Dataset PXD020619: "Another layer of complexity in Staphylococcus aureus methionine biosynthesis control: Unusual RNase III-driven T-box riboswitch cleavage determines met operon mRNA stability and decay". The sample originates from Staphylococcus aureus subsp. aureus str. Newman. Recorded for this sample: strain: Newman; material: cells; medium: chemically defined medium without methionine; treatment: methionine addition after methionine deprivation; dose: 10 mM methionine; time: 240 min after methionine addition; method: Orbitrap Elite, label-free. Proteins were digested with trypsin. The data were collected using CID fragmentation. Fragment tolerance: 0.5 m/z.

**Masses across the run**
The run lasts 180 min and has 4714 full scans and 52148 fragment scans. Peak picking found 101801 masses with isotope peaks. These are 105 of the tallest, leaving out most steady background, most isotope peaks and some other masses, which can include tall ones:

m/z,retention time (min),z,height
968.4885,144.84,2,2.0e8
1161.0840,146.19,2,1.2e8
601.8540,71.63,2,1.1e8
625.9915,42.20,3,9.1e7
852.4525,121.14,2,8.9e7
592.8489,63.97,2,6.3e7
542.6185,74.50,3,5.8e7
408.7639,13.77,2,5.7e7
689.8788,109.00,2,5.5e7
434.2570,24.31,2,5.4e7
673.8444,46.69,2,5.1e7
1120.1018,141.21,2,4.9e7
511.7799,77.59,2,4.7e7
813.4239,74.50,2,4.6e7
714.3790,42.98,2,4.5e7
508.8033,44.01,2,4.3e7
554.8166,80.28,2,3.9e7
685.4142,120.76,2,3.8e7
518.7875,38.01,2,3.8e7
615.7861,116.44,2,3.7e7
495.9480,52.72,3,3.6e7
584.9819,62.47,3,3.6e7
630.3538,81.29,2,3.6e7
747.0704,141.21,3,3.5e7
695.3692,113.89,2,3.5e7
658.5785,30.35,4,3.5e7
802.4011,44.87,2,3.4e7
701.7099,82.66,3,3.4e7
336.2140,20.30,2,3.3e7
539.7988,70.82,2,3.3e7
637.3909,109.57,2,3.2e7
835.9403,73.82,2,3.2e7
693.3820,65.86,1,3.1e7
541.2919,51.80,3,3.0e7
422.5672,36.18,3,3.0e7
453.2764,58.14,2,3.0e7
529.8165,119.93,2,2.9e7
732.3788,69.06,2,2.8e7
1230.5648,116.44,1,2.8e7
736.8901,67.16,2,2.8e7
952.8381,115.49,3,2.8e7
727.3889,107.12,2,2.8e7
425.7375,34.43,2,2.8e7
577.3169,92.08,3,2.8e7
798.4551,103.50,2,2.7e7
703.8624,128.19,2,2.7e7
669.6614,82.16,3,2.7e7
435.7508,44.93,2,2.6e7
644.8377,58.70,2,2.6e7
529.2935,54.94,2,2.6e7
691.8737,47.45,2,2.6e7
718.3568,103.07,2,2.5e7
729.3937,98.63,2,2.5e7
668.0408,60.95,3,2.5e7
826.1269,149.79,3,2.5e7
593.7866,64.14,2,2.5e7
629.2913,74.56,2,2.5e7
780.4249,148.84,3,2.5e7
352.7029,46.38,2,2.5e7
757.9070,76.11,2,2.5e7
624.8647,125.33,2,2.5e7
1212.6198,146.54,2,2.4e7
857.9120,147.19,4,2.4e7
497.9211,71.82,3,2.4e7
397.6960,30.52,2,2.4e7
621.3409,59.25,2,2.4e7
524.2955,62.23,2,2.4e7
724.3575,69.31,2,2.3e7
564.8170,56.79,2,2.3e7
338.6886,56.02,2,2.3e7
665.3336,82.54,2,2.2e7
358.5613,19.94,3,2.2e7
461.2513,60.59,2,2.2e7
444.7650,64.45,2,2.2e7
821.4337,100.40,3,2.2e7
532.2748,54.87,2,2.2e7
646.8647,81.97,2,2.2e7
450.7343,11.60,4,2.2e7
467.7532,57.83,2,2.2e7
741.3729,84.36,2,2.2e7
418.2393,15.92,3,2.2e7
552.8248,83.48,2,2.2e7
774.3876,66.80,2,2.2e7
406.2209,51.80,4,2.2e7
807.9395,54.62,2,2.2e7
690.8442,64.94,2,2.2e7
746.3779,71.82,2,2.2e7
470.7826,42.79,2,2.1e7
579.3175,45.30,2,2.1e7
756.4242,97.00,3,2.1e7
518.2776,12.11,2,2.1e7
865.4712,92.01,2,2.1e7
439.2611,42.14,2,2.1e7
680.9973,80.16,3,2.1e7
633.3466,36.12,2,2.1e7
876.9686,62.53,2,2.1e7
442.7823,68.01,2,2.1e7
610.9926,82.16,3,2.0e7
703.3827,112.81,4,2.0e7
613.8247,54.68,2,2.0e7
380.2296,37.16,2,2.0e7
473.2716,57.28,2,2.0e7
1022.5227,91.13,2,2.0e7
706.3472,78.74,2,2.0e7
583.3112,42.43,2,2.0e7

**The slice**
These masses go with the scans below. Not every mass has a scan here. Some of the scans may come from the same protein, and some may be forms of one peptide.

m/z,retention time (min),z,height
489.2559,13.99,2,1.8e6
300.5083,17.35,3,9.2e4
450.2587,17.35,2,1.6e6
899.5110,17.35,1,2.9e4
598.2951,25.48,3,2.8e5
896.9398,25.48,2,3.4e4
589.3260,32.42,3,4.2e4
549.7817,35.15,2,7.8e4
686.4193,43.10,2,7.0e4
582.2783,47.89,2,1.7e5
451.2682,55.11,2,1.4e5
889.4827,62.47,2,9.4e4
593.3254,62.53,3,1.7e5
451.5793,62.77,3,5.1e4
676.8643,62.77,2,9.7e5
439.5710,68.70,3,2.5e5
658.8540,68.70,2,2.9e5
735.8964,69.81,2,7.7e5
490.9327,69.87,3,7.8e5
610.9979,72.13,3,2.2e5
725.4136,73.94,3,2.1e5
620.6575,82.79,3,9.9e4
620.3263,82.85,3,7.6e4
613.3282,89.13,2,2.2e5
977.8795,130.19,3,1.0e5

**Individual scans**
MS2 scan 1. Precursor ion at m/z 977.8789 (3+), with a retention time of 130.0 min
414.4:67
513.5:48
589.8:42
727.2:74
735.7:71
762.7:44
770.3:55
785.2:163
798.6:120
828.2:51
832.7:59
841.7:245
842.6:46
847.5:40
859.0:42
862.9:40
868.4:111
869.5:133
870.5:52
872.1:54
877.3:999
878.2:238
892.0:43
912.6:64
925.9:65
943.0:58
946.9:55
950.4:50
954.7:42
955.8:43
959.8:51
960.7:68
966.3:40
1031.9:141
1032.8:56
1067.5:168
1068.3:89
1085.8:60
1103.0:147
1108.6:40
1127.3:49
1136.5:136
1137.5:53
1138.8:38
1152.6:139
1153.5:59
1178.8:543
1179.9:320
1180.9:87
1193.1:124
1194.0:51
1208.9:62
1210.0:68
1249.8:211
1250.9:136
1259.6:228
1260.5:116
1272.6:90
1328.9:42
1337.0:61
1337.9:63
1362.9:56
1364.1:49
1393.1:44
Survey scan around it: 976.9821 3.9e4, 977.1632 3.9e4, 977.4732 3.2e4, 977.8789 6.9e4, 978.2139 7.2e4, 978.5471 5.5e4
Matched peaks:
ion	m/z
y4	414.4
y5	513.5
y8	798.6
y9	869.5
y12	1178.8
y13	1249.8
y14	1362.9
b16^2	785.2
b17^2	841.7
b18^2	877.3
b21^2	1031.9
b22^2	1067.5
b23^2	1103.0
b24^2	1152.6
b25^2	1210.0
b26^2	1259.6
b12-18	1136.5
b18-18^2 or b18-17^2	868.4
y9 iso1	870.5
b12-18 iso1	1137.5
y12 iso1	1179.9
y13 iso1	1250.9
y14 iso1	1364.1
Plausible peptides:
* VDKHSTGGVGDTTTLVLAPLVAAVDVPVAK selected as M+1 90%
Source protein: Pyrimidine-nucleoside phosphorylase (pdp, Q99SC3)

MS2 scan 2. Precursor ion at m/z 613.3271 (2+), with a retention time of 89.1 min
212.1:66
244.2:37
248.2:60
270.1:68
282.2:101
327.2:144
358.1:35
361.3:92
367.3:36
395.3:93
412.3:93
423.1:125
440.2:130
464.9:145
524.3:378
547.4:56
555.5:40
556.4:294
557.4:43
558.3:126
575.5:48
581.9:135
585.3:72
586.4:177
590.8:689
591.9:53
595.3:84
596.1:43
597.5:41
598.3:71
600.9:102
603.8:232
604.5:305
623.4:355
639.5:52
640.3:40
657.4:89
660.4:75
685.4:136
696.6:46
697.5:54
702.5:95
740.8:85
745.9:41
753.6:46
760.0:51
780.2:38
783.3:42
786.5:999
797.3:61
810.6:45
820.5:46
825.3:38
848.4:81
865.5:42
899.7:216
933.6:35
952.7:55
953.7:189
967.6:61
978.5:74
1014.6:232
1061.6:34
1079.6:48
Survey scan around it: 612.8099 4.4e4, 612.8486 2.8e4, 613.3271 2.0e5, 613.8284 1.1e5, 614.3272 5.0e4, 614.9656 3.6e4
Matched peaks:
ion	m/z
y2	248.2
y3	361.3
y4	524.3
y5	623.4
y6	786.5
y7	899.7
y8	1014.6
y9^2	556.4
b2	212.1
b3	327.2
b4	440.2
b6	702.5
b7	865.5
b8	978.5
b9	1079.6
b5-18	585.3
b9-18	1061.6
a4	412.3
p-18^2	604.5
Plausible peptides:
* [Carbamidomethyl]-GPDLYVYLTK 80%
Source protein: Uncharacterized protein (NWMN_0677, A0A0H3K7H0), if the peptide is right

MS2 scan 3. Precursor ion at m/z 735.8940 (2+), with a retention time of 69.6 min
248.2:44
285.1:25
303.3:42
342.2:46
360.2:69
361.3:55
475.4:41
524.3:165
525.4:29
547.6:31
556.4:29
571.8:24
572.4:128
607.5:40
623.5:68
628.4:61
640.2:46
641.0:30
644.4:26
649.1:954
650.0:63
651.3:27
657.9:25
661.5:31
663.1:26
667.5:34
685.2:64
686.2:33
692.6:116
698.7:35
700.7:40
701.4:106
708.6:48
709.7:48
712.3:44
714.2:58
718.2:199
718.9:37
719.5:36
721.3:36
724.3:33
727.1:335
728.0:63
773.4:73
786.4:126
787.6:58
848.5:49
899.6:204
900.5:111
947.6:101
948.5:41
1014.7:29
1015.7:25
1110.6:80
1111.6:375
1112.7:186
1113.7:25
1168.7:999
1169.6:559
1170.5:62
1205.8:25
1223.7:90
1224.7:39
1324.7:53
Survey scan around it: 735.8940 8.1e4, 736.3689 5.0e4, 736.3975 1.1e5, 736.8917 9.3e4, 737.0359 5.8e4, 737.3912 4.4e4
Matched peaks:
ion	m/z
y2	248.2
y3	361.3
y4	524.3
y5	623.5
y6	786.4
y7	899.6
y8	1014.7
y9	1111.6
y10	1168.7
y11^2	649.1
y12^2	692.6
b3	303.3
b4	360.2
b6	572.4
b7	685.2
b8	848.5
b9	947.6
b10	1110.6
b11	1223.7
b12	1324.7
b3-18	285.1
b4-18	342.2
b7-18	667.5
b11-18	1205.8
p-18^2	727.1
y4 iso1	525.4
b7 iso1	686.2
y6 iso1	787.6
y7 iso1	900.5
b9 iso1	948.5
y9 iso1	1112.7
y10 iso1	1169.6
b11 iso1	1224.7
Plausible peptides:
* SSKGPDLYVYLTK 99%
Source protein: Uncharacterized protein (NWMN_0677, A0A0H3K7H0)

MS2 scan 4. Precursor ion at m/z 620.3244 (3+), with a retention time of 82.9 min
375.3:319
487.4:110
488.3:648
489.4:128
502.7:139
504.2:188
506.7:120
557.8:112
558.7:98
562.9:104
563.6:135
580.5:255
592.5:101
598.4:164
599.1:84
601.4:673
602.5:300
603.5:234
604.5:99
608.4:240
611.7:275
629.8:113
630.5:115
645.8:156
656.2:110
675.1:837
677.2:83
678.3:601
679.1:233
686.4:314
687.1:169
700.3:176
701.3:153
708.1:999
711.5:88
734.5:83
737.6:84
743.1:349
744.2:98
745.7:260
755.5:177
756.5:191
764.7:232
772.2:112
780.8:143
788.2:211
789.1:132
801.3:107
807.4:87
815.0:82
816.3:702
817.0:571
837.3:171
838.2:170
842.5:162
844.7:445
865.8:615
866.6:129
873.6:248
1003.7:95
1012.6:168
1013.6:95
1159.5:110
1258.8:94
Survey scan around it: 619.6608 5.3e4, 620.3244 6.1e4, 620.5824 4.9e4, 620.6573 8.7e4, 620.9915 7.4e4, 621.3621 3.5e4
Matched peaks:
ion	m/z
y4	488.3
y5	601.4
y12^2	678.3
y14^2	816.3
y15^2	873.6
b4	504.2
b10	1159.5
b10^2	580.5
b12^2	686.4
b6-18	711.5
y3 or b3	375.3
b11^2 or y11^2	629.8
y13^2 or b13^2	743.1
b14^2 or y14-18^2	807.4
y11 or b11	1258.8
y4 iso1	489.4
y5 iso1	602.5
Plausible peptides:
* LNFEPKEGDEVLLEAR 99%
Source protein: Exodeoxyribonuclease 7 large subunit (xseA, A6QH68)

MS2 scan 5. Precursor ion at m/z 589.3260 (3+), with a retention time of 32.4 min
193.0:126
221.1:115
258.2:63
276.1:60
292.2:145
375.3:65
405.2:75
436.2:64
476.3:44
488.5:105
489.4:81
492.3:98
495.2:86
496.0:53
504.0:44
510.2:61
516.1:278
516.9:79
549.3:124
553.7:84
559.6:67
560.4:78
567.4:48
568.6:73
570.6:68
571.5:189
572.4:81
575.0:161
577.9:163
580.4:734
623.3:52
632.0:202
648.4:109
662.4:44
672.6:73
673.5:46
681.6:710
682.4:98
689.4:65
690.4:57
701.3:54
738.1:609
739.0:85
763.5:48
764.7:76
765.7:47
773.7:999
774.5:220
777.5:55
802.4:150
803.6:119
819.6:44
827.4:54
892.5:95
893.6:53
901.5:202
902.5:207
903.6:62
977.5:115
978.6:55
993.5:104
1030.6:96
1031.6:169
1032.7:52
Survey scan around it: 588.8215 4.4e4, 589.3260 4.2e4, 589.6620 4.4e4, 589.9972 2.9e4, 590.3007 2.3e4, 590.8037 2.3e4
Matched peaks:
ion	m/z
y4	436.2
y5	549.3
y6	648.4
y7	777.5
y8	892.5
y10^2	575.0
y11^2	632.0
y12^2	681.6
y13^2	738.1
y13^3	492.3
y14^2	773.7
y14^3	516.1
b2	221.1
b3	292.2
b4	405.2
b9^2	495.2
a2	193.0
y8 iso1	893.6
Plausible peptides:
* GYAIVNKKDEVITSTK 99%
Source protein: Exodeoxyribonuclease 7 large subunit (xseA, A6QH68)

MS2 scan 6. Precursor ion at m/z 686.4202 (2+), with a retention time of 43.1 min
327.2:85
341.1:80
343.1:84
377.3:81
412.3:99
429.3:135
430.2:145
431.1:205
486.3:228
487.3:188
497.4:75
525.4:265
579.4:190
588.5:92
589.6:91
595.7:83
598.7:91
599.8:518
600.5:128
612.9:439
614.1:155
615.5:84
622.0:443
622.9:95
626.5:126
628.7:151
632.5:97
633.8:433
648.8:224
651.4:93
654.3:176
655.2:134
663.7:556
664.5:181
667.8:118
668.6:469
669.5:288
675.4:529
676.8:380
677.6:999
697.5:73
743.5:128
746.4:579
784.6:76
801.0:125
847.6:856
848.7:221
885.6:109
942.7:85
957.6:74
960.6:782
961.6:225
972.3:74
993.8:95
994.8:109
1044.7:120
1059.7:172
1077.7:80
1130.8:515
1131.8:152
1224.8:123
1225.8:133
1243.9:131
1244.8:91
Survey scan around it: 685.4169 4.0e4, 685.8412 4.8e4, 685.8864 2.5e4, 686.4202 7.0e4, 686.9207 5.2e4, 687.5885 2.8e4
Matched peaks:
ion	m/z
y4	430.2
y5	487.3
y6	588.5
y7	675.4
y8	746.4
y9	847.6
y10	960.6
y11	1059.7
y12	1130.8
y13	1243.9
b4	412.3
b5	525.4
b6	626.5
b7	697.5
b8	784.6
b9	885.6
b10	942.7
y13-18	1225.8
a5	497.4
p-18^2	677.6
y9 iso1	848.7
y10 iso1	961.6
y12 iso1	1131.8
y13 iso1	1244.8
Plausible peptides:
* KIAVLTASTGAAIR 99%
Source protein: Exodeoxyribonuclease 7 large subunit (xseA, A6QH68)

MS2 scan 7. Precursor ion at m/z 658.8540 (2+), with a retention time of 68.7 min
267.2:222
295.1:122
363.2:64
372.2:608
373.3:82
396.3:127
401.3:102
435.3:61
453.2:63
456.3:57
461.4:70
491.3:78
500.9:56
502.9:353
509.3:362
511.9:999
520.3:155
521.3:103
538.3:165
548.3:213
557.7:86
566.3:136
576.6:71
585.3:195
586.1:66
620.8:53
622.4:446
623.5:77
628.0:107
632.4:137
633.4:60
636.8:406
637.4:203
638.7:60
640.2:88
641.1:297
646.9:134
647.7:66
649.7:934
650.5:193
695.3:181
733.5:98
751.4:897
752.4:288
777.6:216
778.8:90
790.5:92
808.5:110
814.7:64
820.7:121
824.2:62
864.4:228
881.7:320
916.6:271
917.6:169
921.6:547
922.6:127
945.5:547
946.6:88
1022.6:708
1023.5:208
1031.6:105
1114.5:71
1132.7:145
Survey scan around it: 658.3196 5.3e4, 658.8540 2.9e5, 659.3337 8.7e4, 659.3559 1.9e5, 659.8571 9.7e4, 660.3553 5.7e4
Matched peaks:
ion	m/z
y4	372.2
y5	509.3
y6	622.4
y7	751.4
y8	864.4
y9	921.6
y9^2	461.4
y10	1022.6
y10^2	511.9
b2	295.1
b3	396.3
b4	453.2
b5	566.3
b6	695.3
b7	808.5
b8	945.5
y5-18	491.3
b4-18	435.3
b5-18	548.3
a2	267.2
a5	538.3
p-18^2	649.7
y4 iso1	373.3
y6 iso1	623.5
y7 iso1	752.4
y9 iso1	922.6
b8 iso1	946.6
y10 iso1	1023.5
Plausible peptides:
* FFTGIEIHPGAK 99%
Source protein: Serine acetyltransferase (cysE, P67764)

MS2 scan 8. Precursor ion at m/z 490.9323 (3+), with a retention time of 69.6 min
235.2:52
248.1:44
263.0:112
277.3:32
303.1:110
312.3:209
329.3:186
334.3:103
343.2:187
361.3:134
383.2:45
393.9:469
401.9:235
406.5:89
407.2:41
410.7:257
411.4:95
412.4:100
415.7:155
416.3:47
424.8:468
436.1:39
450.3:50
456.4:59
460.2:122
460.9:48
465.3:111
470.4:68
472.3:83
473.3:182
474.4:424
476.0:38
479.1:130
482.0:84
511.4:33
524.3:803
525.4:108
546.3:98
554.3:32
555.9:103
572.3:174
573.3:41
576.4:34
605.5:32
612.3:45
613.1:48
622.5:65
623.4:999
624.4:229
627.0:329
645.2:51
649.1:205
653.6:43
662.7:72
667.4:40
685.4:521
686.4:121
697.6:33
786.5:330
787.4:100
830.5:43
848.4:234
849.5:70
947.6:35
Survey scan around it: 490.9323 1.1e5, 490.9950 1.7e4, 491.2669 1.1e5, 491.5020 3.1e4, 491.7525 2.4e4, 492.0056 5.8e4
The same neutral mass as scan 3, in a different charge state and at about the same time. Shared peaks include scan 3's b8, b9, y2, y3, y4, y5, y6 and y11^2.
Matched peaks:
ion	m/z
y2	248.1
y3	361.3
y4	524.3
y5	623.4
y5^2	312.3
y6	786.5
y6^2	393.9
y7^2	450.3
y11^2	649.1
b3	303.1
b6	572.3
b7	685.4
b8	848.4
b8^2	424.8
b9	947.6
b9^2	474.4
b10^2	555.9
b11^2	612.3
b6-18	554.3
b7-18	667.4
b7-18^2	334.3
b8-18^2	415.7
b9-18^2	465.3
y4 iso1	525.4
b6 iso1	573.3
y5 iso1	624.4
b7 iso1	686.4
y6 iso1	787.4
b8 iso1	849.5
Plausible peptides:
* SSKGPDLYVYLTK 99%
Source protein: Uncharacterized protein (NWMN_0677, A0A0H3K7H0)

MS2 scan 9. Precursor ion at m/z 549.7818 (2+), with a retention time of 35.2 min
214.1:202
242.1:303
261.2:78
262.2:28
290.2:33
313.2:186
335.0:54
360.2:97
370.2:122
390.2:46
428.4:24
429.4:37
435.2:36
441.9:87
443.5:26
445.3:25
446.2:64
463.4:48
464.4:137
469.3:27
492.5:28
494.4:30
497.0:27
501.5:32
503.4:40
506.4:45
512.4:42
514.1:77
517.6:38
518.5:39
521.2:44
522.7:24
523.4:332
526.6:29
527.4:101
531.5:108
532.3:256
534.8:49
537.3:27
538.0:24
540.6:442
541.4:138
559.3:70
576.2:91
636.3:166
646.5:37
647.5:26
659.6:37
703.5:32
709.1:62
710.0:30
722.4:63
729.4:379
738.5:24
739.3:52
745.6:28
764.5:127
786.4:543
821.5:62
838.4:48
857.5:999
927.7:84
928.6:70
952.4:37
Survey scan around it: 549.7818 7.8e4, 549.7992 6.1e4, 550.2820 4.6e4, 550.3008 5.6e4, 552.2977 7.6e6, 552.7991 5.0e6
Matched peaks:
ion	m/z
y2	261.2
y3	360.2
y4	523.4
y5	636.3
y6	764.5
y7^2	464.4
b3	335.0
b5	576.2
b6	739.3
b7	838.4
b8	952.4
b4-17	446.2
b5-17	559.3
b6-17	722.4
b7-17	821.5
a4	435.2
p-18^2	540.6
Plausible peptides:
* GNYQIYVNK 99%
Source protein: Exodeoxyribonuclease 7 large subunit (xseA, A6QH68)

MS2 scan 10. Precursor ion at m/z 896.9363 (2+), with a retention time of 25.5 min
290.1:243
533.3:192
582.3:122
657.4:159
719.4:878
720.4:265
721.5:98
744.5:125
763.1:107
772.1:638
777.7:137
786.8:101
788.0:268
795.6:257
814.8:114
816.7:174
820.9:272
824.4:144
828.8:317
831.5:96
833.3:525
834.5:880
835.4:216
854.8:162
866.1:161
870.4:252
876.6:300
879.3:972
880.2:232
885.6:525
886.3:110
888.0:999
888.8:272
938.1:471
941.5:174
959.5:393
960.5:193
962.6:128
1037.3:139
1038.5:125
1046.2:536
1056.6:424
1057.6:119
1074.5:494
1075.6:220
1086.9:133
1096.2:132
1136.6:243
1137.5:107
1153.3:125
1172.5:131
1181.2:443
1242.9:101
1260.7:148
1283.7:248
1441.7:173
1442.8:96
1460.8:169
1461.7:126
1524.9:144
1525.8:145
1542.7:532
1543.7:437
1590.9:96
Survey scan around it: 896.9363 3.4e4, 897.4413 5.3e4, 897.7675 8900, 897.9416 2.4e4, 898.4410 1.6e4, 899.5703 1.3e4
Matched peaks:
ion	m/z
y5	533.3
y7	719.4
y8	834.5
y9	962.6
y11	1136.6
y12	1283.7
y14	1441.7
y15	1542.7
y15^2	772.1
y16^2	828.8
b6	657.4
b7	744.5
b8	831.5
b9	959.5
b10	1074.5
b12	1260.7
b14	1460.8
b15^2	795.6
b9-18	941.5
b10-18	1056.6
p-18^2	888.0
y7 iso1	720.4
y8 iso1	835.4
b9 iso1	960.5
b10-18 iso1	1057.6
b10 iso1	1075.6
y11 iso1	1137.5
y14 iso1	1442.8
b14 iso1	1461.7
y15 iso1	1543.7
Plausible peptides:
* HLTGTFSSKN[Deamidated]GETVEGK 99%
Source protein: Uncharacterized protein (NWMN_0677, A0A0H3K7H0)

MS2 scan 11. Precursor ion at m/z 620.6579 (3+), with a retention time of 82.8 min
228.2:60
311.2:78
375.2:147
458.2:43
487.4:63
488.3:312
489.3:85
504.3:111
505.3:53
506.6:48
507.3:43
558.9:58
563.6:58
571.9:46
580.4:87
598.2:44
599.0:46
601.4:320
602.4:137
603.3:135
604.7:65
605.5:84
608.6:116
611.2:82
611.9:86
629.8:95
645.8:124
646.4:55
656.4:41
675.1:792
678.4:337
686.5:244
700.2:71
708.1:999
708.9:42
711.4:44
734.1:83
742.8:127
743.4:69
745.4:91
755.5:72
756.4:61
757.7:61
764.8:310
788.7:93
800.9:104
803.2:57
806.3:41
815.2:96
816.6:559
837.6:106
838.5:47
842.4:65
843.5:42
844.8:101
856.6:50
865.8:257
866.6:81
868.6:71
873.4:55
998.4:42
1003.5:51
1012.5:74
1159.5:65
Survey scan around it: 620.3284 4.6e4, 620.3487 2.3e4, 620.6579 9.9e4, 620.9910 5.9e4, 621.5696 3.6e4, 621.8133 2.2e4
Matched peaks:
ion	m/z
y4	488.3
y5	601.4
y12^2	678.4
y14^2	816.6
y15^2	873.4
b4	504.3
b8^2	458.2
b10	1159.5
b10^2	580.4
b12^2	686.5
b6-18	711.4
b9-18	1012.5
y3 or b3	375.2
b11^2 or y11^2	629.8
b13-18^2 or y13-18^2	734.1
y13^2 or b13^2	742.8
y4 iso1	489.3
y5 iso1	602.4
Plausible peptides:
* LNFEPKEGDEVLLEAR selected as M+1 99%
Source protein: Exodeoxyribonuclease 7 large subunit (xseA, A6QH68)

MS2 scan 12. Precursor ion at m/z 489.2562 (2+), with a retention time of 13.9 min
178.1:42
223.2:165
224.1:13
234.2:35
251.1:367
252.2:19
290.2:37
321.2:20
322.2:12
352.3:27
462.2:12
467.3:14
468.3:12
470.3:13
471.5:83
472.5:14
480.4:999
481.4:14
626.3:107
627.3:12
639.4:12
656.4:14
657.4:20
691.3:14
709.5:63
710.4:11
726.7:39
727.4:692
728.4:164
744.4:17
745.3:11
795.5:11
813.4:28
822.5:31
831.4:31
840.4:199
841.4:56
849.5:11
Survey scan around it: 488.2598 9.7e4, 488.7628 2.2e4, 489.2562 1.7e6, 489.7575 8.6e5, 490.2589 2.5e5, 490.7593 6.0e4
Compared with scan 10, the neutral mass is about 815.36 Da lighter. The peaks in common include scan 10's b7 and b8. Moved by the same mass: scan 10's y11 to 321.2 (y3 here), y14 to 626.3 (y6 here), y15 to 727.4 (y7 here).
Matched peaks:
ion	m/z
y2	234.2
y3	321.2
y6	626.3
y7	727.4
y8	840.4
b2	251.1
b3	352.3
b7	744.4
b8	831.4
y7-18	709.5
y8-18	822.5
b8-18	813.4
a2	223.2
p-18^2	480.4
y6 iso1	627.3
y7 iso1	728.4
y8 iso1	841.4
Plausible peptides:
* HLTGTFSSK 99%
Source protein: Uncharacterized protein (NWMN_0677, A0A0H3K7H0)

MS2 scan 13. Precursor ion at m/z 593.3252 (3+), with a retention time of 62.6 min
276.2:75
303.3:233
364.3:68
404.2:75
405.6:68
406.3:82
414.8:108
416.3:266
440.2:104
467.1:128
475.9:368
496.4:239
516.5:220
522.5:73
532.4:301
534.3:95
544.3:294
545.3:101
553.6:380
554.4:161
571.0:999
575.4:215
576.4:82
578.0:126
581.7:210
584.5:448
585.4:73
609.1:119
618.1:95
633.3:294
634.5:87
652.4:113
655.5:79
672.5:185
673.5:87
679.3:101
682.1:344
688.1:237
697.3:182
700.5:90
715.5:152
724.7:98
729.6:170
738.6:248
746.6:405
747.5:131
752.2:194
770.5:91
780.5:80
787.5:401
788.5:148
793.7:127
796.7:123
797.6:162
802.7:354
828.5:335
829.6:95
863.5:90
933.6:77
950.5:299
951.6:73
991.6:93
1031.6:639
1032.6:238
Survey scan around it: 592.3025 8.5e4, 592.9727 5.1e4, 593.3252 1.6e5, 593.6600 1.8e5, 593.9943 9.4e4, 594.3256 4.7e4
Matched peaks:
ion	m/z
y2	303.3
y3	416.3
y4	544.3
y5	672.5
y6	787.5
y7	950.5
y7^2	475.9
y8^2	532.4
y11^2	688.1
y12^2	752.2
b2	276.2
b3	404.2
b6	715.5
b7	828.5
b7^2	414.8
b8	991.6
b8^2	496.4
b9^2	553.6
b10^2	618.1
b11^2	682.1
b12^2	738.6
b13^2	802.7
y5-17	655.5
b12-18^2	729.6
y4 iso1	545.3
y5 iso1	673.5
y6 iso1	788.5
b7 iso1	829.6
y7 iso1	951.6
Plausible peptides:
* FKQPTLLYDQQIQR 99%
Source protein: Exodeoxyribonuclease 7 large subunit (xseA, A6QH68)

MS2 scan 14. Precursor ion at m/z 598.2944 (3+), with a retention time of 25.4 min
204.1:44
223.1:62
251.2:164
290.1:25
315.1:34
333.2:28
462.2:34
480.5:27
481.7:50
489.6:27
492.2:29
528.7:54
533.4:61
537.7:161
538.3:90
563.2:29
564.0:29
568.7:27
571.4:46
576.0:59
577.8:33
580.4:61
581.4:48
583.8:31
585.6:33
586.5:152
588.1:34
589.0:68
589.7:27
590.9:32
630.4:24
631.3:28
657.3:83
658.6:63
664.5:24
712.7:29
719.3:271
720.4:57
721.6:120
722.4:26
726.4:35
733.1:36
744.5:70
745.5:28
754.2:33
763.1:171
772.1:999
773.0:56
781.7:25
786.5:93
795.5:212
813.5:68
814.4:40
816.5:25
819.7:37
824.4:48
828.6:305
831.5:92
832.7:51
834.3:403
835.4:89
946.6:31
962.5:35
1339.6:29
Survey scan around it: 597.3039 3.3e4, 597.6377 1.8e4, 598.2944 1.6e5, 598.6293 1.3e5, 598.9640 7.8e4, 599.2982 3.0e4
The same neutral mass as scan 10, at another charge and at about the same time. Shared peaks include that scan's b8, b15^2, y5, y7, y8, y9, y15^2 and y16^2.
Matched peaks:
ion	m/z
y2	204.1
y3	333.2
y5	533.4
y7	719.3
y8	834.3
y9	962.5
y14^2	721.6
y15^2	772.1
y16^2	828.6
b2	251.2
b6	657.3
b7	744.5
b8	831.5
b9^2	480.5
b10^2	537.7
b15^2	795.5
y15-18^2	763.1
b5-18	492.2
b7-18	726.4
b15-18^2	786.5
a2	223.1
y7 iso1	720.4
b7 iso1	745.5
y8 iso1	835.4
Plausible peptides:
* HLTGTFSSKN[Deamidated]GETVEGK 98%
Source protein: Uncharacterized protein (NWMN_0677, A0A0H3K7H0)

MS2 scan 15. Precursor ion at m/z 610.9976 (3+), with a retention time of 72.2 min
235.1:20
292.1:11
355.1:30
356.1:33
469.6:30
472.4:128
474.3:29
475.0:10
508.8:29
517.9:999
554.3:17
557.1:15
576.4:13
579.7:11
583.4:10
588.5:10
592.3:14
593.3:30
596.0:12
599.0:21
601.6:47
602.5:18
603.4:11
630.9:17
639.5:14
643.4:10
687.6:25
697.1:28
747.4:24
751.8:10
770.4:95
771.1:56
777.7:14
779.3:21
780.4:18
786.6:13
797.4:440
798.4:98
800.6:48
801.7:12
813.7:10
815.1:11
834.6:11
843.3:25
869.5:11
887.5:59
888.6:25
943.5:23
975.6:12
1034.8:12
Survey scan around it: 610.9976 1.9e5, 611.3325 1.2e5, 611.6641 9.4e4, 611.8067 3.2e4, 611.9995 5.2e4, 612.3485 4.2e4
Matched peaks:
ion	m/z
y4	472.4
y6	687.6
y7	800.6
y8^2	469.6
y9^2	517.9
y12^2	697.1
y13^2	770.4
b6	797.4
b14^2	843.3
b6-18	779.3
b6 iso1	798.4
y7 iso1	801.7
Plausible peptides:
* YKFDQDPHLQSVLIK 99%
Source protein: Exodeoxyribonuclease 7 large subunit (xseA, A6QH68)

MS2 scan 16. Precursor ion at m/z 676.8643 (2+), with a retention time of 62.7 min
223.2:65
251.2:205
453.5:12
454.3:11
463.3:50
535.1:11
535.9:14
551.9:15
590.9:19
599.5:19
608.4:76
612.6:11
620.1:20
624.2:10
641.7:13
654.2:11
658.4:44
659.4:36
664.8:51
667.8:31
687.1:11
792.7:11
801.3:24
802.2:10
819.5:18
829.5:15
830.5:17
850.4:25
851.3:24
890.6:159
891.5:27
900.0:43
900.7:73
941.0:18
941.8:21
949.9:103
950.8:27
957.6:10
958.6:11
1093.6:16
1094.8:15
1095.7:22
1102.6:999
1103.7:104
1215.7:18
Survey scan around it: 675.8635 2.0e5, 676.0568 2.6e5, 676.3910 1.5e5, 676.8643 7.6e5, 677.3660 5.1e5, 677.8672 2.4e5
Matched peaks:
ion	m/z
y7	890.6
y9	1102.6
y10^2	608.4
b2	251.2
b4	463.3
a2	223.2
p-18^2	667.8
y7 iso1	891.5
y9 iso1	1103.7
Plausible peptides:
* HLPDPIYEQIK 90%
Source protein: Serine acetyltransferase (cysE, P67764)

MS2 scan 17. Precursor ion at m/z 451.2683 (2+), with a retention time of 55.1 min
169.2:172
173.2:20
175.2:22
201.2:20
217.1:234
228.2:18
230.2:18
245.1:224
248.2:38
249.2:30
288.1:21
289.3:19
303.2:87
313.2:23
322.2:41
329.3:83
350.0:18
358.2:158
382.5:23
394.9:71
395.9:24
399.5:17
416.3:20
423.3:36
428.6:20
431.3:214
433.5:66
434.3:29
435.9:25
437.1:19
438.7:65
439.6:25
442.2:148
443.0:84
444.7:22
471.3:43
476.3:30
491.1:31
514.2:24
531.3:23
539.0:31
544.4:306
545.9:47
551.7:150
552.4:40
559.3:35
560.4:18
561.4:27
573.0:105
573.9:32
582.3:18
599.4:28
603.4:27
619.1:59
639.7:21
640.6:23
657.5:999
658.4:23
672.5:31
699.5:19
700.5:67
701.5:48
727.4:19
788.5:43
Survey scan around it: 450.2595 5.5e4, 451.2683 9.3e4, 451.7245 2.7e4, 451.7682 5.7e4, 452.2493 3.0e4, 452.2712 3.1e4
Matched peaks:
ion	m/z
y1	175.2
y2	303.2
y3	431.3
y4	544.4
y5	657.5
y5^2	329.3
y6	788.5
b2	245.1
b3	358.2
b4	471.3
b5	599.4
b6	727.4
a2	217.1
p-18^2	442.2
y5 iso1	658.4
Plausible peptides:
* LMLLQQR 99%
Source protein: Exodeoxyribonuclease 7 large subunit (xseA, A6QH68)

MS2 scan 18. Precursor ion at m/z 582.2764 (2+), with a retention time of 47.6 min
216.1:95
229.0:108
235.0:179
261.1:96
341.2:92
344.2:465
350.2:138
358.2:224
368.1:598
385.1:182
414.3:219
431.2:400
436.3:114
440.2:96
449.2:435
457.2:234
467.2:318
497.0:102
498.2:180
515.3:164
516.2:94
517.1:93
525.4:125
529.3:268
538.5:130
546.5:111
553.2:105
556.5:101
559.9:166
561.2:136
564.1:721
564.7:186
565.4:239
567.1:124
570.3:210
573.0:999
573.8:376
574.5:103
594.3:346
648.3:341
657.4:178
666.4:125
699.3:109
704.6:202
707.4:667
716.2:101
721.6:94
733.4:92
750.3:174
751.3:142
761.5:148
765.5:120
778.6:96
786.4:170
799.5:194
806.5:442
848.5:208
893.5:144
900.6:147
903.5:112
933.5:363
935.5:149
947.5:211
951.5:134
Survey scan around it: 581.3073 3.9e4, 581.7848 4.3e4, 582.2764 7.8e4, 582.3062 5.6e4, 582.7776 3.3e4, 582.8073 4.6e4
Matched peaks:
ion	m/z
y4	414.3
y5	529.3
y6	657.4
y7	786.4
y8	933.5
y8^2	467.2
b6	750.3
b6-17	733.4
a3	350.2
p-18^2	573.0
Plausible peptides:
* MVFEQDPAAR 75%
Source protein: Serine acetyltransferase (cysE, P67764), if the peptide is right

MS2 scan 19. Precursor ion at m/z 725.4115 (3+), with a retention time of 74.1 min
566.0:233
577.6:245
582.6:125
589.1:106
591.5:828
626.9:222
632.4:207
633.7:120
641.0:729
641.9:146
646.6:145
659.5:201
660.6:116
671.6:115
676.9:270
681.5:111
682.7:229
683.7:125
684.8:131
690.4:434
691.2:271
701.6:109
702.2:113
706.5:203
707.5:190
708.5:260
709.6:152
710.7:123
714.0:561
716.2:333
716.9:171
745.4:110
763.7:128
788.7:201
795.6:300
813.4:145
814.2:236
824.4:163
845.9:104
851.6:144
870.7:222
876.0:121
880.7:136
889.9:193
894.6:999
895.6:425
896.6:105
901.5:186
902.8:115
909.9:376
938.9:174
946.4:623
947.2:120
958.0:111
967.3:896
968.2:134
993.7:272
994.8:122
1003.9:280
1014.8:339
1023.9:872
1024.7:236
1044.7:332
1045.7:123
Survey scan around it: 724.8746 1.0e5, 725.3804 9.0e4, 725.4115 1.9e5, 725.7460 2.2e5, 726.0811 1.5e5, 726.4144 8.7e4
Matched peaks:
ion	m/z
y6	708.5
y7	795.6
y8	894.6
y9	993.7
y10^2	566.0
y17^2	909.9
y18^2	967.3
y19^2	1023.9
b10	1044.7
b11^2	591.5
b12^2	641.0
b13^2	690.4
b18^2	946.4
b19^2	1014.8
y6 iso1	709.6
y8 iso1	895.6
y9 iso1	994.8
b10 iso1	1045.7
Plausible peptides:
* KLDSSITIADHVVSPTLIHK 99%
Source protein: Pyrimidine-nucleoside phosphorylase (pdp, Q99SC3)

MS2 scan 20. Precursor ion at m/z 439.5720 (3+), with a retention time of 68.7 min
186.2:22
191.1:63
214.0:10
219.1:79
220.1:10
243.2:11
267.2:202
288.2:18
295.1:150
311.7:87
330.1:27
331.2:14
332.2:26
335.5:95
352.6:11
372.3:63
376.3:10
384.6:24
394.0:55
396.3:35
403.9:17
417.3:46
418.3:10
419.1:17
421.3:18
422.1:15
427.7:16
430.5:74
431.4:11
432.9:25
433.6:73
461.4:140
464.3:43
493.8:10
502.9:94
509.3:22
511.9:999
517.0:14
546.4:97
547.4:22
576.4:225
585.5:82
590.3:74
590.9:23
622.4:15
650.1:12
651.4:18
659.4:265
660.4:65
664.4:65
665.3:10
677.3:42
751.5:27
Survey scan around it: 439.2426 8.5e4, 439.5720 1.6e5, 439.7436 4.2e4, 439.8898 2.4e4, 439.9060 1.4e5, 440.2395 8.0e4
Same neutral mass as scan 7, in a different charge state and at about the same time. The peaks in common include that scan's b2, b3, y4, y5, y7, y9^2 and y10^2.
Matched peaks:
ion	m/z
y4	372.3
y5	509.3
y6^2	311.7
y7	751.5
y8^2	432.9
y9^2	461.4
y10^2	511.9
y11^2	585.5
b2	295.1
b3	396.3
y10-18^2	502.9
y11-18^2	576.4
a2	267.2
Plausible peptides:
* FFTGIEIHPGAK 99%
Source protein: Serine acetyltransferase (cysE, P67764)

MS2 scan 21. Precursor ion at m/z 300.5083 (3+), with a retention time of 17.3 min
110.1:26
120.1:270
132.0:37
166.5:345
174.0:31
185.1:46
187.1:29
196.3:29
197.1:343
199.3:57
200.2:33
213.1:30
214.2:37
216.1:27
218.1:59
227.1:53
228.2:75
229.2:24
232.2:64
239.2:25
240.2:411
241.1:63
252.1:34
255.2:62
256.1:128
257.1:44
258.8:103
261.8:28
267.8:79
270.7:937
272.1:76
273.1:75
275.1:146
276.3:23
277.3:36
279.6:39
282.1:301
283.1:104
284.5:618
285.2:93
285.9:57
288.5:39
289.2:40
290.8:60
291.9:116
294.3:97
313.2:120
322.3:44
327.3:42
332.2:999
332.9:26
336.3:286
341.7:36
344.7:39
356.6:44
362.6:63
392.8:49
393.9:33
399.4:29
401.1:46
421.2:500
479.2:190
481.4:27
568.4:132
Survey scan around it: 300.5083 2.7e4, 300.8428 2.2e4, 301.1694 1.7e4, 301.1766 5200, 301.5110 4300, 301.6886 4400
Matched peaks:
ion	m/z
y2	218.1
y3	275.1
y4	332.2
y4^2	166.5
y5	479.2
y5^2	240.2
b4	421.2
b5	568.4
b5^2	284.5
b6^2	313.2
Imm-H	110.1
Imm-F	120.1
Plausible peptides:
* AHVIFGGAK 95%
Source protein: Uncharacterized protein (NWMN_0677, A0A0H3K7H0)

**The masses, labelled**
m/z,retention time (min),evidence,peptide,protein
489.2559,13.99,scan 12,HLTGTFSSK,Uncharacterized protein (A0A0H3K7H0)
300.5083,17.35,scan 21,AHVIFGGAK,Uncharacterized protein (A0A0H3K7H0)
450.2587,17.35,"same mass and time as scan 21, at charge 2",AHVIFGGAK,Uncharacterized protein (A0A0H3K7H0)
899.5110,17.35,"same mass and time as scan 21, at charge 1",AHVIFGGAK,Uncharacterized protein (A0A0H3K7H0)
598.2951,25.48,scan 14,HLTGTFSSKN[Deamidated]GETVEGK,Uncharacterized protein (A0A0H3K7H0)
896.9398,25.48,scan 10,HLTGTFSSKN[Deamidated]GETVEGK,Uncharacterized protein (A0A0H3K7H0)
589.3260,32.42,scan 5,GYAIVNKKDEVITSTK,xseA
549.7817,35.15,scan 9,GNYQIYVNK,xseA
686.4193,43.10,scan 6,KIAVLTASTGAAIR,xseA
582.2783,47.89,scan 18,MVFEQDPAAR (uncertain),"cysE, if the peptide is right"
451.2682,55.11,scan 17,LMLLQQR,xseA
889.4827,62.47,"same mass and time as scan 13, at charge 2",FKQPTLLYDQQIQR,xseA
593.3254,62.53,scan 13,FKQPTLLYDQQIQR,xseA
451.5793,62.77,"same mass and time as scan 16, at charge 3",HLPDPIYEQIK,cysE
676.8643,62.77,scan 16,HLPDPIYEQIK,cysE
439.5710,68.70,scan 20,FFTGIEIHPGAK,cysE
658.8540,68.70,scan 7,FFTGIEIHPGAK,cysE
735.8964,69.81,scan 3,SSKGPDLYVYLTK,Uncharacterized protein (A0A0H3K7H0)
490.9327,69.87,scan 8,SSKGPDLYVYLTK,Uncharacterized protein (A0A0H3K7H0)
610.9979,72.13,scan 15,YKFDQDPHLQSVLIK,xseA
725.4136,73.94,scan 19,KLDSSITIADHVVSPTLIHK,pdp
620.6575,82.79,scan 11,LNFEPKEGDEVLLEAR selected as M+1,xseA
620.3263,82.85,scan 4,LNFEPKEGDEVLLEAR,xseA
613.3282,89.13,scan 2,[Carbamidomethyl]-GPDLYVYLTK (uncertain),"Uncharacterized protein (A0A0H3K7H0), if the peptide is right"
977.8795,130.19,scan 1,VDKHSTGGVGDTTTLVLAPLVAAVDVPVAK selected as M+1,pdp

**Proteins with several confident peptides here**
- Scans 1 and 19: 2 peptides of Pyrimidine-nucleoside phosphorylase (pdp, Q99SC3). These scans cover residues 79-108 and 410-429 of its 433 residues.
- Scans 3, 8, 10, 12, 14 and 21: 4 peptides of Uncharacterized protein (NWMN_0677, A0A0H3K7H0). These scans cover residues 51-67, 82-94 and 136-144 of its 146 residues. Scan 2 may belong here too.
- Scans 4, 5, 6, 9, 11, 13, 15 and 17: 7 peptides of Exodeoxyribonuclease 7 large subunit (xseA, A6QH68). These scans cover residues 16-30, 67-82, 90-98, 138-151, 301-314, 337-343 and 401-416 of its 445 residues.
- Scans 7, 16 and 20: 2 peptides of Serine acetyltransferase (cysE, P67764). These scans cover residues 62-73 and 183-193 of its 213 residues. Scan 18 may belong here too.